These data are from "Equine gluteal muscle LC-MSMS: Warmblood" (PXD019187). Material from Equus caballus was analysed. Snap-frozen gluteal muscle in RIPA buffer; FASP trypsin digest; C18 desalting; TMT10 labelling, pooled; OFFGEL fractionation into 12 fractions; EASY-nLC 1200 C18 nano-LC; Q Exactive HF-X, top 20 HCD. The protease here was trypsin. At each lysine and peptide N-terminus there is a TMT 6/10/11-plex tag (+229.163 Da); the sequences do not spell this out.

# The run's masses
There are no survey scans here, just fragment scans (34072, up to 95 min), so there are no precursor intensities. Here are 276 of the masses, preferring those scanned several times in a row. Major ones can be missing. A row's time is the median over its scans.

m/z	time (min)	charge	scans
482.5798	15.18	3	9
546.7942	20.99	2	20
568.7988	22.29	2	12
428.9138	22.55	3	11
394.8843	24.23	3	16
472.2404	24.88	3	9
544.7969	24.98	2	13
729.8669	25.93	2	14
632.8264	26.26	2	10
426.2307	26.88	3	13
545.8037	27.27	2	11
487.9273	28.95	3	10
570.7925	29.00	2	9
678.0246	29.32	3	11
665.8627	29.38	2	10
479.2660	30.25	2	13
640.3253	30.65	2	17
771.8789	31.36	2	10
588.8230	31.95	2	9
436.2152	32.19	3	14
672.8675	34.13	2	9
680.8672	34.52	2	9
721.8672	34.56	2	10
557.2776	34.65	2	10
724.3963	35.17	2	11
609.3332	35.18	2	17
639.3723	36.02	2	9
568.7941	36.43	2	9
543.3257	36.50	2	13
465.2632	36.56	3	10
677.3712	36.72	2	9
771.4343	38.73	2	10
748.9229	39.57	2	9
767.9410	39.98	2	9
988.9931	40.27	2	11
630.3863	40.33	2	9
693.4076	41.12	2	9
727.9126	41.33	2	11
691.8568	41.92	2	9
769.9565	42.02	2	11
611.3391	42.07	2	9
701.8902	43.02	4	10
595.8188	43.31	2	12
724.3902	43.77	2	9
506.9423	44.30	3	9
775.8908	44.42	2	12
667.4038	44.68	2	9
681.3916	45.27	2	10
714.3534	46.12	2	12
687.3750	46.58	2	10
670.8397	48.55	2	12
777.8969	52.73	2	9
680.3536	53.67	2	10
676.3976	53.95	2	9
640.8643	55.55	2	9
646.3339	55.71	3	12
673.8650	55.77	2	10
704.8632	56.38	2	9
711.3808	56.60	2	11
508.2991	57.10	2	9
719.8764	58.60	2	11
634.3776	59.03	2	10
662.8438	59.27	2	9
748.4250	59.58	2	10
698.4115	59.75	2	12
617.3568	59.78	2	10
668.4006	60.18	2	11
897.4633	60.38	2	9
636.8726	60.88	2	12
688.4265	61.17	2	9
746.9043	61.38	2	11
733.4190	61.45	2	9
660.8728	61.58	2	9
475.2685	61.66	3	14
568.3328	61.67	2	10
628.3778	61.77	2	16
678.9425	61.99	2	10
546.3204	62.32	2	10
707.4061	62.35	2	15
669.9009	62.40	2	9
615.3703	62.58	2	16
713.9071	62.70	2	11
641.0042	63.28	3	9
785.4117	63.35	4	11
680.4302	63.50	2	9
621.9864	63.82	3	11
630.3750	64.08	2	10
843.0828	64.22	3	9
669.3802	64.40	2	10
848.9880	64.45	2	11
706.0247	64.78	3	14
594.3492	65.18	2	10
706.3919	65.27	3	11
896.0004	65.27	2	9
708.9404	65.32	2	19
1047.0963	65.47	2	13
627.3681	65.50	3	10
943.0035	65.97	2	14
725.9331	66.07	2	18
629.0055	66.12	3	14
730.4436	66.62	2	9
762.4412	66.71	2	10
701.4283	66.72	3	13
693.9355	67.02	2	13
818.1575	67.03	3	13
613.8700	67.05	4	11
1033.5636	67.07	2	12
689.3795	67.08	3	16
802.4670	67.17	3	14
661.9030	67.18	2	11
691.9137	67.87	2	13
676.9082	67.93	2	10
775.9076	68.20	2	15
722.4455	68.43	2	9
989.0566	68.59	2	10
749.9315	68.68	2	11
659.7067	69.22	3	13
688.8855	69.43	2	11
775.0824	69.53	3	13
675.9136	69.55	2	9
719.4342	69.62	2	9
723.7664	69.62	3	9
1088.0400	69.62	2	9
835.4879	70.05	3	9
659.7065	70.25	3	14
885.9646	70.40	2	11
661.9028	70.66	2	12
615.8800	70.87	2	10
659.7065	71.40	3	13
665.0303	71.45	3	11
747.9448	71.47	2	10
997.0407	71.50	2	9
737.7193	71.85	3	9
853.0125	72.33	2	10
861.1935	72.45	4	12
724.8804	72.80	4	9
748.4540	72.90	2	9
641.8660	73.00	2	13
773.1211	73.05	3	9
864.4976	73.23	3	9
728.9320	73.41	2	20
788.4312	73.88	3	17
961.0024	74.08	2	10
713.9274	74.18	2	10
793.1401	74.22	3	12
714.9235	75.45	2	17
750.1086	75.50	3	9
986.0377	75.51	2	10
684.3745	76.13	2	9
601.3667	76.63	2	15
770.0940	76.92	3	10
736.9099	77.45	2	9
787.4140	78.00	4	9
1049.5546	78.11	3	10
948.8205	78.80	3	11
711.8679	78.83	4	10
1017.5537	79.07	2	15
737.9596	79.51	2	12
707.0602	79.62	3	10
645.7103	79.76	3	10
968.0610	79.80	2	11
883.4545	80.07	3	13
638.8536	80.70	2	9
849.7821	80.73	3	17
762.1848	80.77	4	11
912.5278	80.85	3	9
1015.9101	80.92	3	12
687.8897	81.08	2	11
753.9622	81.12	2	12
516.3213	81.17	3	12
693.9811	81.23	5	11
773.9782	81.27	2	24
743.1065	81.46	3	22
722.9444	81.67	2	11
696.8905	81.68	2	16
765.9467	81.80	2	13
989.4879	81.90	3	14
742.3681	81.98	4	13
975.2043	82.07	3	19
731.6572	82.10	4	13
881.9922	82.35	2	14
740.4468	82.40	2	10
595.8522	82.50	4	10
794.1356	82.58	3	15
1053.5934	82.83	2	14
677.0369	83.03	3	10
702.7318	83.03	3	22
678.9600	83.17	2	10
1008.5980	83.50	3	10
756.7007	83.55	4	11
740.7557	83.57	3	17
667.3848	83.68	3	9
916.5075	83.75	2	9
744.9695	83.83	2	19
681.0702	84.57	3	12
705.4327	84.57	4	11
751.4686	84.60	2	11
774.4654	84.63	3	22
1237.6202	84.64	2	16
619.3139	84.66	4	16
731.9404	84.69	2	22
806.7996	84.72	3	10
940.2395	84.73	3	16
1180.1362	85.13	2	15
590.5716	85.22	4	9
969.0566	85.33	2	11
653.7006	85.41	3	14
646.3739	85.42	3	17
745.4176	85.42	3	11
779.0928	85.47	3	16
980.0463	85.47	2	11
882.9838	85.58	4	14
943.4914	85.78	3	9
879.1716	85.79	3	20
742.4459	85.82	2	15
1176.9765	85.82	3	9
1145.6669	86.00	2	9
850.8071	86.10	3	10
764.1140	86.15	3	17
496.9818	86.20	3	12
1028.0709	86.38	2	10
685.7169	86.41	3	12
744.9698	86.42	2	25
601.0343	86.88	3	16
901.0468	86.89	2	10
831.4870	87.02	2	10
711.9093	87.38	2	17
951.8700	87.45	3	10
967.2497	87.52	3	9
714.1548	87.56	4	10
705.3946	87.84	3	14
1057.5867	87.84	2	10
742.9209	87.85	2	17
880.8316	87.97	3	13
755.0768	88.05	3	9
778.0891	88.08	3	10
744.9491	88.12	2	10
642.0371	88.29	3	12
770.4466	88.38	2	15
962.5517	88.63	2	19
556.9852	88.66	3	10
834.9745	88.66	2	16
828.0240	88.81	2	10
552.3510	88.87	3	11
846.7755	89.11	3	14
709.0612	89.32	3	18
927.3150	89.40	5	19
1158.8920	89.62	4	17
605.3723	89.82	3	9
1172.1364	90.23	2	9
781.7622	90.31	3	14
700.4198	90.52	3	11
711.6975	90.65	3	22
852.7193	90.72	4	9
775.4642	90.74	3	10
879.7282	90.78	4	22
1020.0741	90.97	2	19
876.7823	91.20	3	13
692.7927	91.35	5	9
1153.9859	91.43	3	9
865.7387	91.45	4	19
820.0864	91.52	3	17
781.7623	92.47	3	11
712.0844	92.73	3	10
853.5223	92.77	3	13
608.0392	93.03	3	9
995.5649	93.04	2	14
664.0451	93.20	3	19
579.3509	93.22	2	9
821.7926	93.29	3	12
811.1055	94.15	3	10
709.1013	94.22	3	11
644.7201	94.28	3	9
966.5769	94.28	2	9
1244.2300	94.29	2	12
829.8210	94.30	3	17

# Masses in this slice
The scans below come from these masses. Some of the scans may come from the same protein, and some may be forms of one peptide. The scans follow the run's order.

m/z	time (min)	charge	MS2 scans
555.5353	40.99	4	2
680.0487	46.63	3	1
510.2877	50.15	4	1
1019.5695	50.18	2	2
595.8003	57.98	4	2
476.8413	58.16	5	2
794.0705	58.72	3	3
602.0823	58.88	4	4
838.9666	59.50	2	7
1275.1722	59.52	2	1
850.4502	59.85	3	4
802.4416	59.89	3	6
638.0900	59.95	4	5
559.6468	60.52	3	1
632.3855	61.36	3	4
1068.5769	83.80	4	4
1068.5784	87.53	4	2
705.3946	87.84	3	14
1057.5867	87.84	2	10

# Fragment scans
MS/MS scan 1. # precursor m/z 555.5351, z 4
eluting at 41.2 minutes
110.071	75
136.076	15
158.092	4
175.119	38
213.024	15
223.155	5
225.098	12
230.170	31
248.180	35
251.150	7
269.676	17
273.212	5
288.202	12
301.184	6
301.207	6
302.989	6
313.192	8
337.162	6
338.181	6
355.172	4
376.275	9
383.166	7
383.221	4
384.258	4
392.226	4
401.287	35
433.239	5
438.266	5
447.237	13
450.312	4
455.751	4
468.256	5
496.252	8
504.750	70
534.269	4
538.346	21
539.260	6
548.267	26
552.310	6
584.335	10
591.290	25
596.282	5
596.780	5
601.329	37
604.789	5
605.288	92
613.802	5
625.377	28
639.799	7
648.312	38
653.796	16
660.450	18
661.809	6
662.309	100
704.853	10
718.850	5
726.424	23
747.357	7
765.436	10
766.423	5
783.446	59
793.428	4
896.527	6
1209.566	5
Leading candidate: AGSRYEDSNNLGTSHLLR (confident)
Protein: Cytochrome b-c1 complex subunit 2, mitochondrial (K9K4B9)
Interpreted peaks: 110.071 (Imm-H) | 136.076 (Imm-Y) | 158.092 (y1-NH3) | 175.119 (y1) | 223.155 (internal HL-CO) | 225.098 (internal SH) | 230.170 (whole tag) | 251.150 (internal HL) | 269.676 (y4++) | 273.212 (a1) | 288.202 (y2) | 301.184 (b4++) | 301.207 (b1) | 313.192 (y5++) | 338.181 (internal SHL) | 383.166 (internal GTSH) | 383.221 (y7-H2O++) | 384.258 (y3-NH3) | 392.226 (y7++) | 401.287 (y3) | 447.237 (b6++) | 504.750 (b7++) | 538.346 (y4) | 539.260 (b8-H2O++) | 548.267 (b8++) | 584.335 (b4-NH3) | 596.282 (b9-H2O++) | 596.780 (b9-NH3++) | 605.288 (b9++) | 625.377 (y5) | 653.796 (b10-NH3++) | 662.309 (b10++) | 718.850 (b11++) | 726.424 (y6) | 747.357 (b12++) | 765.436 (y7-H2O) | 766.423 (y7-NH3) | 783.446 (y7) | 896.527 (y8) | 1209.566 (b9)

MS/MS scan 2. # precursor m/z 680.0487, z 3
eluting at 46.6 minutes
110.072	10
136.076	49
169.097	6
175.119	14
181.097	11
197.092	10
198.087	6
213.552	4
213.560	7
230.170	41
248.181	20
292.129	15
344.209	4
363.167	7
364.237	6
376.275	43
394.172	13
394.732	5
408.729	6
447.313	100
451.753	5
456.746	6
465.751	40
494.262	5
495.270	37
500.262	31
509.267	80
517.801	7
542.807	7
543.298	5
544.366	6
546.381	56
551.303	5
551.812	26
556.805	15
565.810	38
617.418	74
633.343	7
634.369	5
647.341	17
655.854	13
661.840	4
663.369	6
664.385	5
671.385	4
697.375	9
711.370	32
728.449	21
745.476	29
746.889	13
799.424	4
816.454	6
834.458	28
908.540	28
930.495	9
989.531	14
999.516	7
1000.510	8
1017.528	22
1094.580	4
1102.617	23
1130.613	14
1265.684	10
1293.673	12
Leading candidate: RGSNATNSLYQAVAK (confident)
Protein: Cytochrome b-c1 complex subunit 2, mitochondrial (K9K4B9)
Interpreted peaks: 136.076 (Imm-Y) | 230.170 (whole tag) | 292.129 (internal YQ) | 363.167 (internal YQA) | 376.275 (y1) | 408.729 (b6++) | 447.313 (y2) | 456.746 (b7-H2O++) | 465.751 (b7++) | 500.262 (b8-H2O++) | 509.267 (b8++) | 546.381 (y3) | 556.805 (b9-H2O++) | 565.810 (b9++) | 617.418 (y4) | 647.341 (b10++) | 711.370 (b11++) | 728.449 (y5-NH3) | 745.476 (y5) | 746.889 (b12++) | 799.424 (b6-NH3) | 816.454 (b6) | 908.540 (y6) | 930.495 (b7) | 989.531 (a8) | 999.516 (b8-H2O) | 1017.528 (b8) | 1102.617 (a9) | 1130.613 (b9) | 1265.684 (a10) | 1293.673 (b10)

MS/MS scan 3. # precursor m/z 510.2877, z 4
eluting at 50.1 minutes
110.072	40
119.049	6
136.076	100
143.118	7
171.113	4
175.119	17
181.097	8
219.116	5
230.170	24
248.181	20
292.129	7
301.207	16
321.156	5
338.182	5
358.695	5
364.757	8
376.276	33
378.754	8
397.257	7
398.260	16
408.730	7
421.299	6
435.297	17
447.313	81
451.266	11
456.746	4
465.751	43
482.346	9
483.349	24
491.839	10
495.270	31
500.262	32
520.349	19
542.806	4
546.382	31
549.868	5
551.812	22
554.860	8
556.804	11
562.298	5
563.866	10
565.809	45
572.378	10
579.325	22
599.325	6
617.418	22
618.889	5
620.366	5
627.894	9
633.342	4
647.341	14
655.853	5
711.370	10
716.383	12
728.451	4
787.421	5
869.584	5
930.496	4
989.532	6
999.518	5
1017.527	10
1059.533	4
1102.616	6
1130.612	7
The same neutral mass as scan 2, at another charge, but 4 min later. The peaks in common include scan 2's b9, b9++, b10++, b11++, y1, y2, y3 and y4.
Leading candidate: RGSNATNSLYQAVAK (confident)
Protein: Cytochrome b-c1 complex subunit 2, mitochondrial (K9K4B9)
Interpreted peaks: 136.076 (Imm-Y) | 143.118 (internal AV-CO) | 171.113 (internal AV) | 230.170 (whole tag) | 292.129 (internal YQ) | 376.276 (y1) | 408.730 (b6++) | 447.313 (y2) | 456.746 (b7-H2O++) | 465.751 (b7++) | 500.262 (b8-H2O++) | 546.382 (y3) | 556.804 (b9-H2O++) | 565.809 (b9++) | 617.418 (y4) | 647.341 (b10++) | 711.370 (b11++) | 728.451 (y5-NH3) | 787.421 (b13-H2O++) | 930.496 (b7) | 989.532 (a8) | 999.518 (b8-H2O) | 1017.527 (b8) | 1102.616 (a9) | 1130.612 (b9)

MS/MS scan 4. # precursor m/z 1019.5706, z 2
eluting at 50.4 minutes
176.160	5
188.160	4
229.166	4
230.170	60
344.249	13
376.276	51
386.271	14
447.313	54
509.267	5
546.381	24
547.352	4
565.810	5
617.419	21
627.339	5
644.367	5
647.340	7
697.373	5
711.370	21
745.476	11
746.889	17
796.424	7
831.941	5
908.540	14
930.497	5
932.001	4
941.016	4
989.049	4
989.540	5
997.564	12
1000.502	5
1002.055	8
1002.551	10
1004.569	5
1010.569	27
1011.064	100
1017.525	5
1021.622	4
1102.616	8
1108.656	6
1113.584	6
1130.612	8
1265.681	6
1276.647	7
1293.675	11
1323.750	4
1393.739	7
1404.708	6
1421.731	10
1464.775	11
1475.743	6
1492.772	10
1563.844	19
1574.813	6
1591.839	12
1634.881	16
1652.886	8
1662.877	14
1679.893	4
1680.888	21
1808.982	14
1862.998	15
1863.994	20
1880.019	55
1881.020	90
Same neutral mass as scan 2, at another charge, but 4 min later. Shared peaks include that scan's b11++, b12++, y1, y2, y3, y4, y5 and y6.
Leading candidate: RGSNATNSLYQAVAK (confident)
Protein: Cytochrome b-c1 complex subunit 2, mitochondrial (K9K4B9)
Interpreted peaks: 230.170 (whole tag) | 376.276 (y1) | 386.271 (b1) | 447.313 (y2) | 509.267 (b8++) | 546.381 (y3) | 565.810 (b9++) | 617.419 (y4) | 627.339 (b4-NH3) | 644.367 (b4) | 647.340 (b10++) | 711.370 (b11++) | 745.476 (y5) | 746.889 (b12++) | 796.424 (b13++) | 831.941 (b14++) | 908.540 (y6) | 930.497 (b7) | 1000.502 (b8-NH3) | 1010.569 (precursor-H2O++) | 1011.064 (precursor-NH3++) | 1017.525 (b8) | 1021.622 (y7) | 1102.616 (a9) | 1108.656 (y8) | 1113.584 (b9-NH3) | 1130.612 (b9) | 1265.681 (a10) | 1276.647 (b10-NH3) | 1293.675 (b10) | 1323.750 (y10) | 1393.739 (a11) | 1404.708 (b11-NH3) | 1421.731 (b11) | 1464.775 (a12) | 1475.743 (b12-NH3) | 1492.772 (b12) | 1563.844 (a13) | 1574.813 (b13-NH3) | 1591.839 (b13) | 1634.881 (y14-H2O) | 1652.886 (y14) | 1662.877 (b14)

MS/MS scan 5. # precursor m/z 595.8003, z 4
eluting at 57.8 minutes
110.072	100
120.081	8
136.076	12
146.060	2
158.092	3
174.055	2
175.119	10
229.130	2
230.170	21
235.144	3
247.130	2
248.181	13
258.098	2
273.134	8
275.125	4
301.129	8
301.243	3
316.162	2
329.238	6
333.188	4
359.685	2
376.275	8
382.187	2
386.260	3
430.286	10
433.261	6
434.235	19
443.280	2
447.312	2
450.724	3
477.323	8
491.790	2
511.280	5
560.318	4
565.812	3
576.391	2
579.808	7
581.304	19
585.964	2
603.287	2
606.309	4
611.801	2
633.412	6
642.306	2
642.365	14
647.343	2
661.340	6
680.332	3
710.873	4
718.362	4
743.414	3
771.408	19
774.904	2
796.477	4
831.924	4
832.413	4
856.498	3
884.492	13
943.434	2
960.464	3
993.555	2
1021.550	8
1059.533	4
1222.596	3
Leading candidate: VTPDELHHYVQNHFTSAR (confident)
Protein: Cytochrome b-c1 complex subunit 2, mitochondrial (K9K4B9)
Interpreted peaks: 110.072 (Imm-H) | 120.081 (Imm-F) | 136.076 (Imm-Y) | 158.092 (y1-NH3) | 175.119 (y1) | 229.130 (y2-NH3) | 230.170 (whole tag) | 247.130 (internal HH-CO) | 273.134 (internal HY-CO) | 275.125 (internal HH) | 301.129 (internal HY) | 301.243 (a1) | 316.162 (y3-NH3) | 329.238 (b1) | 333.188 (y3) | 359.685 (y6++) | 430.286 (b2) | 434.235 (y4) | 511.280 (b7++) | 579.808 (b8++) | 581.304 (y5) | 603.287 (y10-NH3++) | 611.801 (y10++) | 642.365 (b4) | 661.340 (b9++) | 680.332 (y11++) | 710.873 (b10++) | 718.362 (y6) | 743.414 (a5) | 771.408 (b5) | 774.904 (b11++) | 831.924 (b12++) | 832.413 (y7) | 856.498 (a6) | 884.492 (b6) | 943.434 (y8-NH3) | 960.464 (y8) | 993.555 (a7) | 1021.550 (b7) | 1059.533 (y9) | 1222.596 (y10)

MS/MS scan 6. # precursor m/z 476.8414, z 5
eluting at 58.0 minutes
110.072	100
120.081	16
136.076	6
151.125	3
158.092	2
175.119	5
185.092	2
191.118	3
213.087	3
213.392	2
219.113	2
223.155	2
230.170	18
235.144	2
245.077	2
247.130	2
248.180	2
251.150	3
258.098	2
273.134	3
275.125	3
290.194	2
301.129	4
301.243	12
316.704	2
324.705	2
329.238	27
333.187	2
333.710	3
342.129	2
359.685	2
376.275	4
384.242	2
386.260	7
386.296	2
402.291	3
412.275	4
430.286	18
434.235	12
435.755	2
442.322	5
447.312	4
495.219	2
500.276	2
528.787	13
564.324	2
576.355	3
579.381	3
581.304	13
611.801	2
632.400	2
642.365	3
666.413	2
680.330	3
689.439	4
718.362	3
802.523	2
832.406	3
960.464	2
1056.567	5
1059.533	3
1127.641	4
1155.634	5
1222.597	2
Same neutral mass as scan 5, in a different charge state and at about the same time. Recurring here: that scan's y6, y6++, y7, y8, y9, y10, y10++ and y11++.
Leading candidate: VTPDELHHYVQNHFTSAR (confident)
Protein: Cytochrome b-c1 complex subunit 2, mitochondrial (K9K4B9)
Interpreted peaks: 110.072 (Imm-H) | 120.081 (Imm-F) | 136.076 (Imm-Y) | 158.092 (y1-NH3) | 175.119 (y1) | 185.092 (internal PD-CO) | 213.087 (internal PD) | 223.155 (internal LH-CO) | 230.170 (whole tag) | 245.077 (internal DE) | 247.130 (internal HH-CO) | 251.150 (internal LH) | 273.134 (internal HY-CO) | 275.125 (internal HH) | 301.129 (internal HY) | 301.243 (a1) | 329.238 (b1) | 333.187 (y3) | 342.129 (internal PDE) | 359.685 (y6++) | 402.291 (a2) | 412.275 (b2-H2O) | 430.286 (b2) | 434.235 (y4) | 495.219 (internal DELH) | 581.304 (y5) | 611.801 (y10++) | 642.365 (b4) | 680.330 (y11++) | 718.362 (y6) | 832.406 (y7) | 960.464 (y8) | 1059.533 (y9) | 1222.597 (y10)

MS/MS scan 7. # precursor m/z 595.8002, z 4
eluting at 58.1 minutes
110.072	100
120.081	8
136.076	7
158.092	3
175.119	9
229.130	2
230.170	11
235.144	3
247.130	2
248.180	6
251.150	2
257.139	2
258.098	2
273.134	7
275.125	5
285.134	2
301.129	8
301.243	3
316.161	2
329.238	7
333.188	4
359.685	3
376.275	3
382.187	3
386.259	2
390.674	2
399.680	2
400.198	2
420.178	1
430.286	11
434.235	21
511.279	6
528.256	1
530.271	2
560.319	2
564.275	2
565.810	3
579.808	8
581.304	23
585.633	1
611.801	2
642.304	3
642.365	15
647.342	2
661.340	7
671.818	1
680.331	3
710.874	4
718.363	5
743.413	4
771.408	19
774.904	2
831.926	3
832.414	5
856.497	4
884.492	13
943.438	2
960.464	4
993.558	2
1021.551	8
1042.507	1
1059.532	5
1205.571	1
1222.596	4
Same precursor as scan 5 and at about the same time. Recurring here: scan 5's y5, y6, y6++, y8, y9, y10, y10++ and y11++.
Leading candidate: VTPDELHHYVQNHFTSAR (confident)
Protein: Cytochrome b-c1 complex subunit 2, mitochondrial (K9K4B9)
Interpreted peaks: 110.072 (Imm-H) | 120.081 (Imm-F) | 136.076 (Imm-Y) | 158.092 (y1-NH3) | 175.119 (y1) | 229.130 (y2-NH3) | 230.170 (whole tag) | 247.130 (internal HH-CO) | 251.150 (internal LH) | 257.139 (internal HF-CO) | 273.134 (internal HY-CO) | 275.125 (internal HH) | 285.134 (internal HF) | 301.129 (internal HY) | 301.243 (a1) | 316.161 (y3-NH3) | 329.238 (b1) | 333.188 (y3) | 359.685 (y6++) | 400.198 (internal HYV) | 430.286 (b2) | 434.235 (y4) | 511.279 (b7++) | 528.256 (internal HYVQ) | 530.271 (y9++) | 564.275 (y5-NH3) | 579.808 (b8++) | 581.304 (y5) | 611.801 (y10++) | 642.365 (b4) | 661.340 (b9++) | 671.818 (y11-NH3++) | 680.331 (y11++) | 710.874 (b10++) | 718.363 (y6) | 743.413 (a5) | 771.408 (b5) | 774.904 (b11++) | 831.926 (b12++) | 856.497 (a6) | 884.492 (b6) | 943.438 (y8-NH3) | 960.464 (y8) | 993.558 (a7) | 1021.551 (b7) | 1042.507 (y9-NH3) | 1059.532 (y9) | 1205.571 (y10-NH3) | 1222.596 (y10)

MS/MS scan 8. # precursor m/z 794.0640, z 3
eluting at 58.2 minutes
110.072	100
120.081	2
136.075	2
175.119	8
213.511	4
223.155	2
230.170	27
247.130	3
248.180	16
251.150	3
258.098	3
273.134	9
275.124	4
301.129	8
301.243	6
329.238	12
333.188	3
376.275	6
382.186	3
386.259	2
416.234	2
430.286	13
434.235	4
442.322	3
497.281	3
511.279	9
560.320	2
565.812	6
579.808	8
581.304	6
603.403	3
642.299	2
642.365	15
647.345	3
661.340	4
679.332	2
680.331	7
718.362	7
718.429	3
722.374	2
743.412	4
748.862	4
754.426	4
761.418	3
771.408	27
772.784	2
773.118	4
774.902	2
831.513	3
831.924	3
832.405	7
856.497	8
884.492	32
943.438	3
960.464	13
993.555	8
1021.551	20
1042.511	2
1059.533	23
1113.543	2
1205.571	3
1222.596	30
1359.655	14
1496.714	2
Same neutral mass as scan 6, in a different charge state and at about the same time. Shared peaks include scan 6's y4, y5, y6, y7, y8, y9, y10 and y11++.
Leading candidate: VTPDELHHYVQNHFTSAR (confident)
Protein: Cytochrome b-c1 complex subunit 2, mitochondrial (K9K4B9)
Interpreted peaks: 110.072 (Imm-H) | 120.081 (Imm-F) | 136.075 (Imm-Y) | 175.119 (y1) | 223.155 (internal LH-CO) | 230.170 (whole tag) | 247.130 (internal HH-CO) | 251.150 (internal LH) | 273.134 (internal HY-CO) | 275.124 (internal HH) | 301.129 (internal HY) | 301.243 (a1) | 329.238 (b1) | 333.188 (y3) | 430.286 (b2) | 434.235 (y4) | 511.279 (b7++) | 579.808 (b8++) | 581.304 (y5) | 642.365 (b4) | 661.340 (b9++) | 680.331 (y11++) | 718.362 (y6) | 743.412 (a5) | 748.862 (y12++) | 771.408 (b5) | 774.902 (b11++) | 831.924 (b12++) | 832.405 (y7) | 856.497 (a6) | 884.492 (b6) | 943.438 (y8-NH3) | 960.464 (y8) | 993.555 (a7) | 1021.551 (b7) | 1042.511 (y9-NH3) | 1059.533 (y9) | 1205.571 (y10-NH3) | 1222.596 (y10) | 1359.655 (y11) | 1496.714 (y12)

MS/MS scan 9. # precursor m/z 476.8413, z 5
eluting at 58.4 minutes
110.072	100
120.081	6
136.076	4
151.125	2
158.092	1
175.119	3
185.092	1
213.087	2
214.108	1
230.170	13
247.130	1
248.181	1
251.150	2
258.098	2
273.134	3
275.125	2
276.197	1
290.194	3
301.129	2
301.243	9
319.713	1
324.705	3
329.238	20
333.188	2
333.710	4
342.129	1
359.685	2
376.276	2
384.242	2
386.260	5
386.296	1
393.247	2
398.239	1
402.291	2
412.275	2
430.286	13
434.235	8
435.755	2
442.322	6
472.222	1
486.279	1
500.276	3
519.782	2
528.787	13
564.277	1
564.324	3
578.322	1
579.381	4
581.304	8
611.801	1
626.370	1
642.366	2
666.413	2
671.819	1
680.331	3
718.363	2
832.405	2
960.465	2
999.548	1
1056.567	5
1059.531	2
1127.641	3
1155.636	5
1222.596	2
The same neutral mass as scan 8, in a different charge state and at about the same time. Recurring here: scan 8's y4, y5, y6, y7, y8, y9, y10 and y11++.
Leading candidate: VTPDELHHYVQNHFTSAR (confident)
Protein: Cytochrome b-c1 complex subunit 2, mitochondrial (K9K4B9)
Interpreted peaks: 110.072 (Imm-H) | 120.081 (Imm-F) | 136.076 (Imm-Y) | 158.092 (y1-NH3) | 175.119 (y1) | 185.092 (internal PD-CO) | 213.087 (internal PD) | 230.170 (whole tag) | 247.130 (internal HH-CO) | 251.150 (internal LH) | 273.134 (internal HY-CO) | 275.125 (internal HH) | 301.129 (internal HY) | 301.243 (a1) | 329.238 (b1) | 333.188 (y3) | 342.129 (internal PDE) | 359.685 (y6++) | 402.291 (a2) | 412.275 (b2-H2O) | 430.286 (b2) | 434.235 (y4) | 472.222 (y8-NH3++) | 564.277 (y5-NH3) | 581.304 (y5) | 611.801 (y10++) | 642.366 (b4) | 671.819 (y11-NH3++) | 680.331 (y11++) | 718.363 (y6) | 832.405 (y7) | 960.465 (y8) | 1059.531 (y9) | 1222.596 (y10)

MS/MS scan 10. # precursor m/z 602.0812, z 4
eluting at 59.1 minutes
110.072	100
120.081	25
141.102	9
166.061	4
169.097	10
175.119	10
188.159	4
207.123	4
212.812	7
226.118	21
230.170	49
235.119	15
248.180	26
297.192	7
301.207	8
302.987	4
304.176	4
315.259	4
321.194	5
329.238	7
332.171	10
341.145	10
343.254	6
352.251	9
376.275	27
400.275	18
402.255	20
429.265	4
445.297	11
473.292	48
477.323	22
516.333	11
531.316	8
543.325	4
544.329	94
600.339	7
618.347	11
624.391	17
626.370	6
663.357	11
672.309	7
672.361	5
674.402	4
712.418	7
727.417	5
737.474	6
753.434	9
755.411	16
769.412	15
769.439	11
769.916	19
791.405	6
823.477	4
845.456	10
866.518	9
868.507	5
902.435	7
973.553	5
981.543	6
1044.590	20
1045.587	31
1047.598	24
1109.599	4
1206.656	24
Leading candidate: ATAAPAGVPPHPQDLEFTK (confident)
Protein: Cytochrome b-c1 complex subunit 2, mitochondrial (K9K4B9)
Interpreted peaks: 110.072 (Imm-H) | 120.081 (Imm-F) | 141.102 (internal AP-CO) | 169.097 (internal AP) | 207.123 (internal PH-CO) | 226.118 (internal PQ) | 230.170 (whole tag) | 235.119 (internal PH) | 301.207 (b1) | 332.171 (internal PPH) | 341.145 (internal PQD) | 376.275 (y1) | 402.255 (b2) | 445.297 (a3) | 473.292 (b3) | 477.323 (y2) | 516.333 (a4) | 544.329 (b4) | 600.339 (b11++) | 624.391 (y3) | 663.357 (y9-H2O++) | 672.309 (internal PPHPQD) | 672.361 (y9++) | 712.418 (b6) | 753.434 (y4) | 769.412 (y11++) | 769.439 (b7) | 769.916 (y11++ isotope) | 866.518 (y5) | 868.507 (b8) | 981.543 (y6) | 1109.599 (y7) | 1206.656 (y8)

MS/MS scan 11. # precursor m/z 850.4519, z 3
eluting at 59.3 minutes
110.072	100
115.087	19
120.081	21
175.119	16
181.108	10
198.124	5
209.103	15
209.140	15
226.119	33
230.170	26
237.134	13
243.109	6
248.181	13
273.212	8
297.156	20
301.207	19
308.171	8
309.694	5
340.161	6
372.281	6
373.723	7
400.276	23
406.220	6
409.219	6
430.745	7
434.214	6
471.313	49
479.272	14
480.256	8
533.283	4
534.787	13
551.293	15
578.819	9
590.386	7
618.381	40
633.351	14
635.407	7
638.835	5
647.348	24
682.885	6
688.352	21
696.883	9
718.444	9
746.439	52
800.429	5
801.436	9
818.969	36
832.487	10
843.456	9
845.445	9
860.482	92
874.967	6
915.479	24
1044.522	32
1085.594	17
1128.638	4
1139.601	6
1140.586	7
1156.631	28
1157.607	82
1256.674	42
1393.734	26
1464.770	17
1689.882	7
Leading candidate: AVAFQNPQAHVIENLHAAAYR (confident)
Protein: Cytochrome b-c1 complex subunit 2, mitochondrial (K9K4B9)
Interpreted peaks: 110.072 (Imm-H) | 120.081 (Imm-F) | 175.119 (y1) | 181.108 (internal AH-CO) | 198.124 (internal PQ-CO) | 209.103 (internal AH) | 209.140 (internal HV-CO) | 226.119 (internal PQ) | 230.170 (whole tag) | 237.134 (internal HV) | 243.109 (internal QN) | 273.212 (a1) | 297.156 (internal PQA) | 301.207 (b1) | 308.171 (internal AHV) | 340.161 (internal QNP) | 372.281 (a2) | 400.276 (b2) | 409.219 (y3) | 434.214 (internal PQAH) | 471.313 (b3) | 480.256 (y4) | 533.283 (internal PQAHV) | 551.293 (y5) | 590.386 (a4) | 618.381 (b4) | 638.835 (b10-NH3++) | 647.348 (b10++) | 688.352 (y6) | 696.883 (b11++) | 718.444 (a5) | 746.439 (b5) | 801.436 (y7) | 832.487 (a6) | 843.456 (b6-NH3) | 845.445 (y15++) | 860.482 (b6) | 874.967 (b14++) | 915.479 (y8) | 1044.522 (y9) | 1085.594 (b8) | 1128.638 (a9) | 1139.601 (b9-NH3) | 1140.586 (y10-NH3) | 1156.631 (b9) | 1157.607 (y10) | 1256.674 (y11) | 1393.734 (y12) | 1464.770 (y13) | 1689.882 (y15)

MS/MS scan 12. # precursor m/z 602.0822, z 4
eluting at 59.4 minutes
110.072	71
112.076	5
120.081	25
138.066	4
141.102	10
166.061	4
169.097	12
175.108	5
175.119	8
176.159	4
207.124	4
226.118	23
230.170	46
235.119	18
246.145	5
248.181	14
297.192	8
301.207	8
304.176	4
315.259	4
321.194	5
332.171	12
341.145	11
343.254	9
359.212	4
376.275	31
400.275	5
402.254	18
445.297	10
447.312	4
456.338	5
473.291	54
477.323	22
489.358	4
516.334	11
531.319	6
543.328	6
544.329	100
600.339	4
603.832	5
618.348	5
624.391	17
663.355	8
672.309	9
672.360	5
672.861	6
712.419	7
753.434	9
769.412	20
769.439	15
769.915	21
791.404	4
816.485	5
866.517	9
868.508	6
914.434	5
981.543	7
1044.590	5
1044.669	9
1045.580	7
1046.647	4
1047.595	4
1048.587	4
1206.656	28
The same precursor as scan 10 and at about the same time. The peaks in common include that scan's y2, y3, y4, y5, y6, y8, y9++ and y11++.
Leading candidate: ATAAPAGVPPHPQDLEFTK (confident)
Protein: Cytochrome b-c1 complex subunit 2, mitochondrial (K9K4B9)
Interpreted peaks: 110.072 (Imm-H) | 120.081 (Imm-F) | 141.102 (internal AP-CO) | 169.097 (internal AP) | 207.124 (internal PH-CO) | 226.118 (internal PQ) | 230.170 (whole tag) | 235.119 (internal PH) | 301.207 (b1) | 332.171 (internal PPH) | 341.145 (internal PQD) | 376.275 (y1) | 402.254 (b2) | 445.297 (a3) | 473.291 (b3) | 477.323 (y2) | 516.334 (a4) | 544.329 (b4) | 600.339 (b11++) | 603.832 (y8++) | 624.391 (y3) | 663.355 (y9-H2O++) | 672.309 (internal PPHPQD) | 672.360 (y9++) | 672.861 (y9++ isotope) | 712.419 (b6) | 753.434 (y4) | 769.412 (y11++) | 769.439 (b7) | 769.915 (y11++ isotope) | 866.517 (y5) | 868.508 (b8) | 981.543 (y6) | 1206.656 (y8)

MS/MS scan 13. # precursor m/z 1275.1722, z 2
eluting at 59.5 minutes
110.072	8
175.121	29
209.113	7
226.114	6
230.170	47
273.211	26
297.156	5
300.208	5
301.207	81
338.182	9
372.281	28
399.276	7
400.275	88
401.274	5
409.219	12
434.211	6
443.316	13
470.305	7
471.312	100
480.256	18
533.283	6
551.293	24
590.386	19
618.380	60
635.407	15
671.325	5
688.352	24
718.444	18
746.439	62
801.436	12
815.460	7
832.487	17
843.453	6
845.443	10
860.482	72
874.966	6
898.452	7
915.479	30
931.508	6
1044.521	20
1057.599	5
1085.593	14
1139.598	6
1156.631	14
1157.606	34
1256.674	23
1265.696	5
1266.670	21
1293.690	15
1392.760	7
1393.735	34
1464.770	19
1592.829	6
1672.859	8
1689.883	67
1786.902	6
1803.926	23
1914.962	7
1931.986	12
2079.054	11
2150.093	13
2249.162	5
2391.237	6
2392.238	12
The same neutral mass as scan 11, at another charge and at about the same time. Recurring here: that scan's y8, y9, y10, y11, y12, y13, y15 and y15++.
Leading candidate: AVAFQNPQAHVIENLHAAAYR (confident)
Protein: Cytochrome b-c1 complex subunit 2, mitochondrial (K9K4B9)
Interpreted peaks: 110.072 (Imm-H) | 175.121 (y1) | 230.170 (whole tag) | 273.211 (a1) | 297.156 (internal PQA) | 301.207 (b1) | 338.182 (y2) | 372.281 (a2) | 400.275 (b2) | 409.219 (y3) | 443.316 (a3) | 471.312 (b3) | 480.256 (y4) | 533.283 (internal PQAHV) | 551.293 (y5) | 590.386 (a4) | 618.380 (b4) | 671.325 (y6-NH3) | 688.352 (y6) | 718.444 (a5) | 746.439 (b5) | 801.436 (y7) | 832.487 (a6) | 843.453 (b6-NH3) | 845.443 (y15++) | 860.482 (b6) | 874.966 (b14++) | 898.452 (y8-NH3) | 915.479 (y8) | 931.508 (b15++) | 1044.521 (y9) | 1057.599 (a8) | 1085.593 (b8) | 1139.598 (b9-NH3) | 1156.631 (b9) | 1157.606 (y10) | 1256.674 (y11) | 1265.696 (a10) | 1266.670 (precursor-NH3++) | 1293.690 (b10) | 1392.760 (b11) | 1393.735 (y12) | 1464.770 (y13) | 1592.829 (y14) | 1672.859 (y15-NH3) | 1689.883 (y15) | 1786.902 (y16-NH3) | 1803.926 (y16) | 1914.962 (y17-NH3) | 1931.986 (y17) | 2079.054 (y18) | 2150.093 (y19) | 2249.162 (y20)

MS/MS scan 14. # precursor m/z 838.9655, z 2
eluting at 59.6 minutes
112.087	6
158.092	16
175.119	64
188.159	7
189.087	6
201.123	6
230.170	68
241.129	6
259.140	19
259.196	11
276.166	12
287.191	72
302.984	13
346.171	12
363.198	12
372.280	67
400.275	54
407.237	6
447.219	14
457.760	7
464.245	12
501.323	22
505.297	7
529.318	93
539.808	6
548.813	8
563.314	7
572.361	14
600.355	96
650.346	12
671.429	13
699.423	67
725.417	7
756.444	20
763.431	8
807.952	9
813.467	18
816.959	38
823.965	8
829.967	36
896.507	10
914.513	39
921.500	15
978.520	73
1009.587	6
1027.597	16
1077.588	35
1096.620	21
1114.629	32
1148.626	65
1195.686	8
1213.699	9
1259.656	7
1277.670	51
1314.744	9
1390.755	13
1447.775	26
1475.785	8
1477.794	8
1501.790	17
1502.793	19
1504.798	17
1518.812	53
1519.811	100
Leading candidate: GIEAVGGTLSVTSTR (confident)
Protein: Cytochrome b-c1 complex subunit 2, mitochondrial (K9K4B9)
Interpreted peaks: 112.087 (Imm-R-NH3) | 158.092 (y1-NH3) | 175.119 (y1) | 189.087 (internal TS) | 201.123 (internal LS) | 230.170 (whole tag) | 259.140 (y2-NH3) | 259.196 (a1) | 276.166 (y2) | 287.191 (b1) | 346.171 (y3-NH3) | 363.198 (y3) | 372.280 (a2) | 400.275 (b2) | 447.219 (y4-NH3) | 464.245 (y4) | 501.323 (a3) | 529.318 (b3) | 563.314 (y5) | 572.361 (a4) | 600.355 (b4) | 650.346 (y6) | 671.429 (a5) | 699.423 (b5) | 756.444 (b6) | 763.431 (y7) | 813.467 (b7) | 829.967 (precursor-H2O++) | 896.507 (b8-H2O) | 914.513 (b8) | 921.500 (y9) | 978.520 (y10) | 1009.587 (b9-H2O) | 1027.597 (b9) | 1077.588 (y11) | 1096.620 (b10-H2O) | 1114.629 (b10) | 1148.626 (y12) | 1195.686 (b11-H2O) | 1213.699 (b11) | 1259.656 (y13-H2O) | 1277.670 (y13) | 1314.744 (b12) | 1390.755 (y14)

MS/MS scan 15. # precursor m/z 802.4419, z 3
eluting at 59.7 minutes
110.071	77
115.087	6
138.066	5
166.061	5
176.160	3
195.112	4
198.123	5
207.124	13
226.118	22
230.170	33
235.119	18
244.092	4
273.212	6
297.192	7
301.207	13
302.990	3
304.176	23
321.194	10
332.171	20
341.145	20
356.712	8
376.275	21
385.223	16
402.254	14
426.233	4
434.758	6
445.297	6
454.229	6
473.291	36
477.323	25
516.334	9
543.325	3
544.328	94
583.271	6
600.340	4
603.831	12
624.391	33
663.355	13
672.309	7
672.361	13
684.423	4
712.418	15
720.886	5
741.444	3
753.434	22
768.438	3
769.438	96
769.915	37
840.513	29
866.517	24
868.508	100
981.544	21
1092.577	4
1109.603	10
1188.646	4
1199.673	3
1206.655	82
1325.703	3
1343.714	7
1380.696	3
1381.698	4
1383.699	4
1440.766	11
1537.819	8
The same neutral mass as scan 12, at another charge and at about the same time. The peaks in common include scan 12's y2, y3, y4, y5, y6, y8, y8++ and y9++.
Leading candidate: ATAAPAGVPPHPQDLEFTK (confident)
Protein: Cytochrome b-c1 complex subunit 2, mitochondrial (K9K4B9)
Interpreted peaks: 110.071 (Imm-H) | 195.112 (internal PP) | 198.123 (internal PQ-CO) | 207.124 (internal PH-CO) | 226.118 (internal PQ) | 230.170 (whole tag) | 235.119 (internal PH) | 244.092 (internal QD) | 273.212 (a1) | 301.207 (b1) | 332.171 (internal PPH) | 341.145 (internal PQD) | 376.275 (y1) | 402.254 (b2) | 445.297 (a3) | 454.229 (internal PQDL) | 473.291 (b3) | 477.323 (y2) | 516.334 (a4) | 544.328 (b4) | 583.271 (internal PQDLE) | 600.340 (b11++) | 603.831 (y8++) | 624.391 (y3) | 663.355 (y9-H2O++) | 672.309 (internal PPHPQD) | 672.361 (y9++) | 684.423 (a6) | 712.418 (b6) | 720.886 (y10++) | 741.444 (a7) | 753.434 (y4) | 769.438 (b7) | 840.513 (a8) | 866.517 (y5) | 868.508 (b8) | 981.544 (y6) | 1092.577 (y7-NH3) | 1109.603 (y7) | 1188.646 (y8-H2O) | 1199.673 (b11) | 1206.655 (y8) | 1325.703 (y9-H2O) | 1343.714 (y9) | 1440.766 (y10) | 1537.819 (y11)

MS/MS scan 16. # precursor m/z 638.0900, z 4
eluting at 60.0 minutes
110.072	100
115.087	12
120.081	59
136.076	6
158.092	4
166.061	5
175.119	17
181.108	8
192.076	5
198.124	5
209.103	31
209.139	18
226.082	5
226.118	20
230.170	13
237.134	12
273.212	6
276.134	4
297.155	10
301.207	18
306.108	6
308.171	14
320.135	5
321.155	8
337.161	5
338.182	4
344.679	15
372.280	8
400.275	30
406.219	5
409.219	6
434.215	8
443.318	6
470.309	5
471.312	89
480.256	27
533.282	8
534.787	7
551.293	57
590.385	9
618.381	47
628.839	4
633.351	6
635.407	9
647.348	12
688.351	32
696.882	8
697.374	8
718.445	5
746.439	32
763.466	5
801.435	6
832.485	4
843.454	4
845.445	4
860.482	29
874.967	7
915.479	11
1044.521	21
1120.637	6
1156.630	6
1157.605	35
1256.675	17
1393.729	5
The same neutral mass as scan 13, at another charge and at about the same time. Recurring here: scan 13's y6, y7, y8, y9, y10, y11, y12 and y15++.
Leading candidate: AVAFQNPQAHVIENLHAAAYR (confident)
Protein: Cytochrome b-c1 complex subunit 2, mitochondrial (K9K4B9)
Interpreted peaks: 110.072 (Imm-H) | 120.081 (Imm-F) | 136.076 (Imm-Y) | 158.092 (y1-NH3) | 175.119 (y1) | 181.108 (internal AH-CO) | 198.124 (internal PQ-CO) | 209.103 (internal AH) | 209.139 (internal HV-CO) | 226.118 (internal PQ) | 230.170 (whole tag) | 237.134 (internal HV) | 273.212 (a1) | 276.134 (internal FQ) | 297.155 (internal PQA) | 301.207 (b1) | 308.171 (internal AHV) | 321.155 (y2-NH3) | 337.161 (internal QAH) | 338.182 (y2) | 344.679 (y6++) | 372.280 (a2) | 400.275 (b2) | 409.219 (y3) | 434.215 (internal PQAH) | 443.318 (a3) | 471.312 (b3) | 480.256 (y4) | 533.282 (internal PQAHV) | 551.293 (y5) | 590.385 (a4) | 618.381 (b4) | 628.839 (y11++) | 647.348 (b10++) | 688.351 (y6) | 696.882 (b11++) | 697.374 (y12++) | 718.445 (a5) | 746.439 (b5) | 801.435 (y7) | 832.485 (a6) | 843.454 (b6-NH3) | 845.445 (y15++) | 860.482 (b6) | 874.967 (b14++) | 915.479 (y8) | 1044.521 (y9) | 1156.630 (b9) | 1157.605 (y10) | 1256.675 (y11) | 1393.729 (y12)

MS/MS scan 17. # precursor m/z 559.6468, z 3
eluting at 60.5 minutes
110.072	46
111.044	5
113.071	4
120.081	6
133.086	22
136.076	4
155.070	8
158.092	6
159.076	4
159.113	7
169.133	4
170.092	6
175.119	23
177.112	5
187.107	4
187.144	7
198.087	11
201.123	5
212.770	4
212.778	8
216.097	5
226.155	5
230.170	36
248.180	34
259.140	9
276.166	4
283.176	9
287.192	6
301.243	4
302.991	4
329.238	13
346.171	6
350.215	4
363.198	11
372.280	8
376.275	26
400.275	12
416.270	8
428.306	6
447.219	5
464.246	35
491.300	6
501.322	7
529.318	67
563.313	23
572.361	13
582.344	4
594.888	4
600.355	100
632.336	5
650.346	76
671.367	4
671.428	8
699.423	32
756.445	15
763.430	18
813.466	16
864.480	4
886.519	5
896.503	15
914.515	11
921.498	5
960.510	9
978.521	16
The same neutral mass as scan 14, at another charge. The peaks in common include scan 14's y2, y3, y4, y5, y6, y7, y9 and y10.
Leading candidate: GIEAVGGTLSVTSTR (confident)
Protein: Cytochrome b-c1 complex subunit 2, mitochondrial (K9K4B9)
Interpreted peaks: 158.092 (y1-NH3) | 159.076 (internal GT) | 159.113 (internal SV-CO) | 175.119 (y1) | 187.107 (internal SV) | 198.087 (internal GGT-H2O) | 201.123 (internal LS) | 216.097 (internal GGT) | 230.170 (whole tag) | 259.140 (y2-NH3) | 276.166 (y2) | 287.192 (b1) | 346.171 (y3-NH3) | 363.198 (y3) | 372.280 (a2) | 400.275 (b2) | 447.219 (y4-NH3) | 464.246 (y4) | 501.322 (a3) | 529.318 (b3) | 563.313 (y5) | 572.361 (a4) | 582.344 (b4-H2O) | 600.355 (b4) | 632.336 (y6-H2O) | 650.346 (y6) | 671.428 (a5) | 699.423 (b5) | 756.445 (b6) | 763.430 (y7) | 813.466 (b7) | 864.480 (y8) | 886.519 (a8) | 896.503 (b8-H2O) | 914.515 (b8) | 921.498 (y9) | 960.510 (y10-H2O) | 978.521 (y10)

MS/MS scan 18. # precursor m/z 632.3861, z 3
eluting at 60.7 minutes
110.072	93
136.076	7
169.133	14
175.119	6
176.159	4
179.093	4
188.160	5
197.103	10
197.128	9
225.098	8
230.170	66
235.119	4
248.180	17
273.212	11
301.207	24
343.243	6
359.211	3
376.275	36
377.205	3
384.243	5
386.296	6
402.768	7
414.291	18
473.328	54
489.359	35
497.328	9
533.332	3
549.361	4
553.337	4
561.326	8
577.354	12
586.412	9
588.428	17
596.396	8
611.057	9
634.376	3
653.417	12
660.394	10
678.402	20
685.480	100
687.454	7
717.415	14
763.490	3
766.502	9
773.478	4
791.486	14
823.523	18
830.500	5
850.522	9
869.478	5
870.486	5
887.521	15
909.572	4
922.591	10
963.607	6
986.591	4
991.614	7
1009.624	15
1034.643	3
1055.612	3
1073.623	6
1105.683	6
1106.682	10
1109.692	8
Leading candidate: M[Oxidation]ALVGLGVSHPVLK (confident)
Protein: Cytochrome b-c1 complex subunit 2, mitochondrial (K9K4B9)
Interpreted peaks: 110.072 (Imm-H) | 169.133 (internal PV-CO) | 197.103 (internal SH-CO) | 197.128 (internal PV) | 225.098 (internal SH) | 230.170 (whole tag) | 235.119 (internal HP) | 343.243 (y4++) | 376.275 (y1) | 377.205 (b1) | 384.243 (b2-CH4SO) | 489.359 (y2) | 497.328 (b3-CH4SO) | 533.332 (y8++) | 561.326 (b3) | 588.428 (y3) | 596.396 (b4-CH4SO) | 611.057 (precursor-CH4SO+++) | 653.417 (b5-CH4SO) | 660.394 (b4) | 685.480 (y4) | 717.415 (b5) | 766.502 (b6-CH4SO) | 823.523 (b7-CH4SO) | 830.500 (b6) | 887.521 (b7) | 909.572 (y6) | 922.591 (b8-CH4SO) | 986.591 (b8) | 991.614 (y7-NH3) | 1009.624 (b9-CH4SO) | 1055.612 (b9-H2O) | 1073.623 (b9)

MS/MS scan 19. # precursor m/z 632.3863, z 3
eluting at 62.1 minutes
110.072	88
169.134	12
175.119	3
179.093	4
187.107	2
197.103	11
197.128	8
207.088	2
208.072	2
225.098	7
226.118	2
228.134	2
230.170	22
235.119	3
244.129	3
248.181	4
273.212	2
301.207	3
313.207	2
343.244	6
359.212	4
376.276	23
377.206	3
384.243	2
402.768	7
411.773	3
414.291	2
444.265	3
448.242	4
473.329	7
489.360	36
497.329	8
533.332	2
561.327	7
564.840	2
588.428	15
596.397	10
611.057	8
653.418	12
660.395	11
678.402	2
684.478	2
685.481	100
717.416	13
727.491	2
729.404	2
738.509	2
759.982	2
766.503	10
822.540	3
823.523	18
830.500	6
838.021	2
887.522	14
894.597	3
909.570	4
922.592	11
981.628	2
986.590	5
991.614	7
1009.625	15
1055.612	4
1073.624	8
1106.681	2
Same precursor as scan 18. Recurring here: that scan's b9, y1, y2, y3, y4, y4++, y6 and y8++.
Leading candidate: M[Oxidation]ALVGLGVSHPVLK (confident)
Protein: Cytochrome b-c1 complex subunit 2, mitochondrial (K9K4B9)
Interpreted peaks: 110.072 (Imm-H) | 169.134 (internal PV-CO) | 187.107 (internal VS) | 197.103 (internal SH-CO) | 197.128 (internal PV) | 207.088 (internal SH-H2O) | 225.098 (internal SH) | 226.118 (internal GVS-H2O) | 228.134 (internal GLG) | 230.170 (whole tag) | 235.119 (internal HP) | 244.129 (internal GVS) | 343.244 (y4++) | 376.276 (y1) | 377.206 (b1) | 384.243 (b2-CH4SO) | 411.773 (y5++) | 448.242 (b2) | 489.360 (y2) | 497.329 (b3-CH4SO) | 533.332 (y8++) | 561.327 (b3) | 588.428 (y3) | 596.397 (b4-CH4SO) | 611.057 (precursor-CH4SO+++) | 653.418 (b5-CH4SO) | 660.395 (b4) | 685.481 (y4) | 717.416 (b5) | 759.982 (y13++) | 766.503 (b6-CH4SO) | 822.540 (y5) | 823.523 (b7-CH4SO) | 830.500 (b6) | 887.522 (b7) | 909.570 (y6) | 922.592 (b8-CH4SO) | 986.590 (b8) | 991.614 (y7-NH3) | 1009.625 (b9-CH4SO) | 1055.612 (b9-H2O) | 1073.624 (b9)

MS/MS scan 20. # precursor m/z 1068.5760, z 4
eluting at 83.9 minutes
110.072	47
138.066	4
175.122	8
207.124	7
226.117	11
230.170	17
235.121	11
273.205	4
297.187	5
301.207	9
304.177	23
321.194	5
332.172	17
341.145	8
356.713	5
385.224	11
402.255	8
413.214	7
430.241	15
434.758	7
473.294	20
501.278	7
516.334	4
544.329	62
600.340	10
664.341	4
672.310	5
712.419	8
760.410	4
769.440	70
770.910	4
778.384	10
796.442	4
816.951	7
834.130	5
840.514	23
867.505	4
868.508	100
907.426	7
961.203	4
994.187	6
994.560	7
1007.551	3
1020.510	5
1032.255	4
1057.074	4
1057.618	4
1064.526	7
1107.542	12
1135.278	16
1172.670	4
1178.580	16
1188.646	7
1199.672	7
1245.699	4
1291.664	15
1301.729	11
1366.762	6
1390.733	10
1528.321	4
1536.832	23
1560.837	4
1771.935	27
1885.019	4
Against scan 15, this peptide measures about 1865.97 Da heavier. Shared peaks include that scan's b2, b3, b4, b6, b7, b8, b11 and b11++. Moved by the same mass, divided by the ion's charge: scan 15's y8++ to 1536.832 (y26++ here).
Leading candidate: ATAAPAGVPPHPQDLEFTKLPNGLVIASLENYAPASR (confident)
Protein: Cytochrome b-c1 complex subunit 2, mitochondrial (K9K4B9)
Interpreted peaks: 110.072 (Imm-H) | 226.117 (internal PQ) | 230.170 (whole tag) | 301.207 (b1) | 332.172 (internal PPH) | 341.145 (internal PQD) | 402.255 (b2) | 413.214 (y4-NH3) | 430.241 (y4) | 473.294 (b3) | 501.278 (y5) | 516.334 (a4) | 544.329 (b4) | 600.340 (b11++) | 664.341 (y6) | 672.310 (internal PPHPQD) | 712.419 (b6) | 769.440 (b7) | 778.384 (y7) | 796.442 (b19+++) | 834.130 (b20+++) | 840.514 (a8) | 868.508 (b8) | 907.426 (y8) | 961.203 (b24+++) | 1020.510 (y9) | 1107.542 (y10) | 1135.278 (y29+++) | 1178.580 (y11) | 1199.672 (b11) | 1245.699 (y21++) | 1291.664 (y12) | 1366.762 (y23++) | 1390.733 (y13) | 1528.321 (y26-NH3++) | 1536.832 (y26++) | 1560.837 (y15) | 1771.935 (y17) | 1885.019 (y18)

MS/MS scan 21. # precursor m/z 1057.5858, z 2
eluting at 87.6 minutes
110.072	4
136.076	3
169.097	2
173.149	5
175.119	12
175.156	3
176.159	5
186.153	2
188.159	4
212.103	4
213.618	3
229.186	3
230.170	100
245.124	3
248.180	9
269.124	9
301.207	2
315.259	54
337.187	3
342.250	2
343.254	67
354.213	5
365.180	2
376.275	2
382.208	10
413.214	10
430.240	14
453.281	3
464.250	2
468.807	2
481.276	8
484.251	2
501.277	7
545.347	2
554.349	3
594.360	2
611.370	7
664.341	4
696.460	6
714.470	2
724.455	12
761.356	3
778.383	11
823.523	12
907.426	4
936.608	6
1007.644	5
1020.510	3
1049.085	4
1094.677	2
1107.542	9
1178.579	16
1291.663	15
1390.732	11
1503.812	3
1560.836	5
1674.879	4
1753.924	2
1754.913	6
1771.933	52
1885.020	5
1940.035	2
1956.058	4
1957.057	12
Relative to scan 20, this peptide measures about 2157.12 Da lighter. Recurring here: scan 20's y8, y9, y10, y11, y12, y13, y15 and y17.
Leading candidate: LPNGLVIASLENYAPASR (confident)
Protein: Cytochrome b-c1 complex subunit 2, mitochondrial (K9K4B9)
Interpreted peaks: 136.076 (Imm-Y) | 169.097 (internal AP) | 175.119 (y1) | 212.103 (internal PN) | 230.170 (whole tag) | 245.124 (y2-NH3) | 269.124 (internal PNG) | 315.259 (a1) | 343.254 (b1) | 382.208 (internal PNGL) | 413.214 (y4-NH3) | 430.240 (y4) | 481.276 (internal PNGLV) | 484.251 (y5-NH3) | 501.277 (y5) | 554.349 (b3) | 594.360 (internal PNGLVI) | 611.370 (b4) | 664.341 (y6) | 696.460 (a5) | 724.455 (b5) | 761.356 (y7-NH3) | 778.383 (y7) | 823.523 (b6) | 907.426 (y8) | 936.608 (b7) | 1007.644 (b8) | 1020.510 (y9) | 1049.085 (precursor-NH3++) | 1094.677 (b9) | 1107.542 (y10) | 1178.579 (y11) | 1291.663 (y12) | 1390.732 (y13) | 1503.812 (y14) | 1560.836 (y15) | 1674.879 (y16) | 1753.924 (y17-H2O) | 1754.913 (y17-NH3) | 1771.933 (y17)

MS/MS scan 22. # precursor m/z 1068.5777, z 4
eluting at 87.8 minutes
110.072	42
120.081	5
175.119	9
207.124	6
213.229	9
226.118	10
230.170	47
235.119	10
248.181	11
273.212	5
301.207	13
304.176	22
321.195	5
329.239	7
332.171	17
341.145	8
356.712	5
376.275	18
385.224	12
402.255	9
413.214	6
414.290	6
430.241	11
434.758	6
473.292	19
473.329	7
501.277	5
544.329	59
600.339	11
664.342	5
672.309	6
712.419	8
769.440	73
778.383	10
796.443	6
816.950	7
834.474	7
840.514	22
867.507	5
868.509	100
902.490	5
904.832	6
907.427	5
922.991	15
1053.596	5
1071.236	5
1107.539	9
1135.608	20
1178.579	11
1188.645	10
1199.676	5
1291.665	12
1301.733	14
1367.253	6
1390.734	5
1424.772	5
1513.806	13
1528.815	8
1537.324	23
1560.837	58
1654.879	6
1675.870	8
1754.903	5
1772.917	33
Same precursor as scan 20, but 4 min later. Recurring here: scan 20's y6, y7, y8, y10, y11, y12, y13 and y15.
Leading candidate: ATAAPAGVPPHPQDLEFTKLPNGLVIASLENYAPASR (confident)
Protein: Cytochrome b-c1 complex subunit 2, mitochondrial (K9K4B9)
Interpreted peaks: 110.072 (Imm-H) | 120.081 (Imm-F) | 175.119 (y1) | 207.124 (internal PH-CO) | 226.118 (internal PQ) | 230.170 (whole tag) | 235.119 (internal PH) | 273.212 (a1) | 301.207 (b1) | 332.171 (internal PPH) | 341.145 (internal PQD) | 402.255 (b2) | 413.214 (y4-NH3) | 430.241 (y4) | 473.292 (b3) | 501.277 (y5) | 544.329 (b4) | 600.339 (b11++) | 664.342 (y6) | 672.309 (internal PPHPQD) | 712.419 (b6) | 769.440 (b7) | 778.383 (y7) | 796.443 (b19+++) | 840.514 (a8) | 868.509 (b8) | 907.427 (y8) | 1107.539 (y10) | 1178.579 (y11) | 1199.676 (b11) | 1291.665 (y12) | 1390.734 (y13) | 1424.772 (b13) | 1560.837 (y15) | 1754.903 (y17-NH3)

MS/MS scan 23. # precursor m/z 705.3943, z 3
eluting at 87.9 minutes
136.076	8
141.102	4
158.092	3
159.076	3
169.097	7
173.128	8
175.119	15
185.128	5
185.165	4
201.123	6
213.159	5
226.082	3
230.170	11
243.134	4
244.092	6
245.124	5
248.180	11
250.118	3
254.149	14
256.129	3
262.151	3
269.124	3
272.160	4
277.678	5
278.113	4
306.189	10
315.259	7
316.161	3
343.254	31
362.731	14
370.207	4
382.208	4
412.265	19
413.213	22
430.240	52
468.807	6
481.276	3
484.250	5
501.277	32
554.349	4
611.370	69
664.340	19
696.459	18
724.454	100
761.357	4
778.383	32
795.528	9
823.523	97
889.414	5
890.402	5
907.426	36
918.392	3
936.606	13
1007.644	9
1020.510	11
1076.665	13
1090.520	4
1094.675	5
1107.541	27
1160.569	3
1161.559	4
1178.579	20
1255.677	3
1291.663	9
Same neutral mass as scan 21, in a different charge state and at about the same time. Shared peaks include scan 21's y5, y6, y7, y8, y9, y10, y11 and y12.
Leading candidate: LPNGLVIASLENYAPASR (confident)
Protein: Cytochrome b-c1 complex subunit 2, mitochondrial (K9K4B9)
Interpreted peaks: 136.076 (Imm-Y) | 141.102 (internal AP-CO) | 158.092 (y1-NH3) | 159.076 (internal AS) | 169.097 (internal AP) | 173.128 (internal SL-CO) | 175.119 (y1) | 185.128 (internal IA) | 185.165 (internal LV-CO) | 201.123 (internal SL) | 213.159 (internal LV) | 226.082 (internal EN-H2O) | 230.170 (whole tag) | 243.134 (internal LE) | 244.092 (internal EN) | 245.124 (y2-NH3) | 250.118 (internal NY-CO) | 254.149 (internal IAS-H2O) | 256.129 (internal PAS) | 262.151 (y2) | 269.124 (internal PNG) | 272.160 (internal IAS) | 278.113 (internal NY) | 315.259 (a1) | 316.161 (y3-NH3) | 343.254 (b1) | 382.208 (internal PNGL) | 413.213 (y4-NH3) | 430.240 (y4) | 481.276 (internal PNGLV) | 484.250 (y5-NH3) | 501.277 (y5) | 554.349 (b3) | 611.370 (b4) | 664.340 (y6) | 696.459 (a5) | 724.454 (b5) | 761.357 (y7-NH3) | 778.383 (y7) | 795.528 (a6) | 823.523 (b6) | 889.414 (y8-H2O) | 890.402 (y8-NH3) | 907.426 (y8) | 936.606 (b7) | 1007.644 (b8) | 1020.510 (y9) | 1076.665 (b9-H2O) | 1090.520 (y10-NH3) | 1094.675 (b9) | 1107.541 (y10) | 1160.569 (y11-H2O) | 1161.559 (y11-NH3) | 1178.579 (y11) | 1291.663 (y12)

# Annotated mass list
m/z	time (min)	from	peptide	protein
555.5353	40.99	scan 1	AGSRYEDSNNLGTSHLLR	Cytochrome b-c1 complex subunit 2, mitochondrial (K9K4B9)
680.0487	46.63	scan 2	RGSNATNSLYQAVAK	Cytochrome b-c1 complex subunit 2, mitochondrial (K9K4B9)
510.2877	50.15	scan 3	RGSNATNSLYQAVAK	Cytochrome b-c1 complex subunit 2, mitochondrial (K9K4B9)
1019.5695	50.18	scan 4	RGSNATNSLYQAVAK	Cytochrome b-c1 complex subunit 2, mitochondrial (K9K4B9)
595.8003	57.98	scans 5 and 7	VTPDELHHYVQNHFTSAR	Cytochrome b-c1 complex subunit 2, mitochondrial (K9K4B9)
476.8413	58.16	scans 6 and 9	VTPDELHHYVQNHFTSAR	Cytochrome b-c1 complex subunit 2, mitochondrial (K9K4B9)
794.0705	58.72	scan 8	VTPDELHHYVQNHFTSAR	Cytochrome b-c1 complex subunit 2, mitochondrial (K9K4B9)
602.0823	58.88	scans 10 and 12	ATAAPAGVPPHPQDLEFTK	Cytochrome b-c1 complex subunit 2, mitochondrial (K9K4B9)
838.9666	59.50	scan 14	GIEAVGGTLSVTSTR	Cytochrome b-c1 complex subunit 2, mitochondrial (K9K4B9)
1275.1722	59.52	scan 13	AVAFQNPQAHVIENLHAAAYR	Cytochrome b-c1 complex subunit 2, mitochondrial (K9K4B9)
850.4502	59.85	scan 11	AVAFQNPQAHVIENLHAAAYR	Cytochrome b-c1 complex subunit 2, mitochondrial (K9K4B9)
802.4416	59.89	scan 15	ATAAPAGVPPHPQDLEFTK	Cytochrome b-c1 complex subunit 2, mitochondrial (K9K4B9)
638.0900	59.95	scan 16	AVAFQNPQAHVIENLHAAAYR	Cytochrome b-c1 complex subunit 2, mitochondrial (K9K4B9)
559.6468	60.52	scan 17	GIEAVGGTLSVTSTR	Cytochrome b-c1 complex subunit 2, mitochondrial (K9K4B9)
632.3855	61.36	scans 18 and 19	M[Oxidation]ALVGLGVSHPVLK	Cytochrome b-c1 complex subunit 2, mitochondrial (K9K4B9)
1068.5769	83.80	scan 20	ATAAPAGVPPHPQDLEFTKLPNGLVIASLENYAPASR	Cytochrome b-c1 complex subunit 2, mitochondrial (K9K4B9)
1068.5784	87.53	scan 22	ATAAPAGVPPHPQDLEFTKLPNGLVIASLENYAPASR	Cytochrome b-c1 complex subunit 2, mitochondrial (K9K4B9)
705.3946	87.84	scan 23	LPNGLVIASLENYAPASR	Cytochrome b-c1 complex subunit 2, mitochondrial (K9K4B9)
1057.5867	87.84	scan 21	LPNGLVIASLENYAPASR	Cytochrome b-c1 complex subunit 2, mitochondrial (K9K4B9)

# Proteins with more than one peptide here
- Scans 1, 2, 3, 4, 5, 6, 7, 8, 9, 10, 11, 12, 13, 14, 15, 16, 17, 18, 19, 20, 21, 22 and 23: 9 peptides of Cytochrome b-c1 complex subunit 2, mitochondrial (K9K4B9). These scans cover residues 24-60, 67-84, 102-116, 163-183, 200-231 and 301-315 of its 453 residues.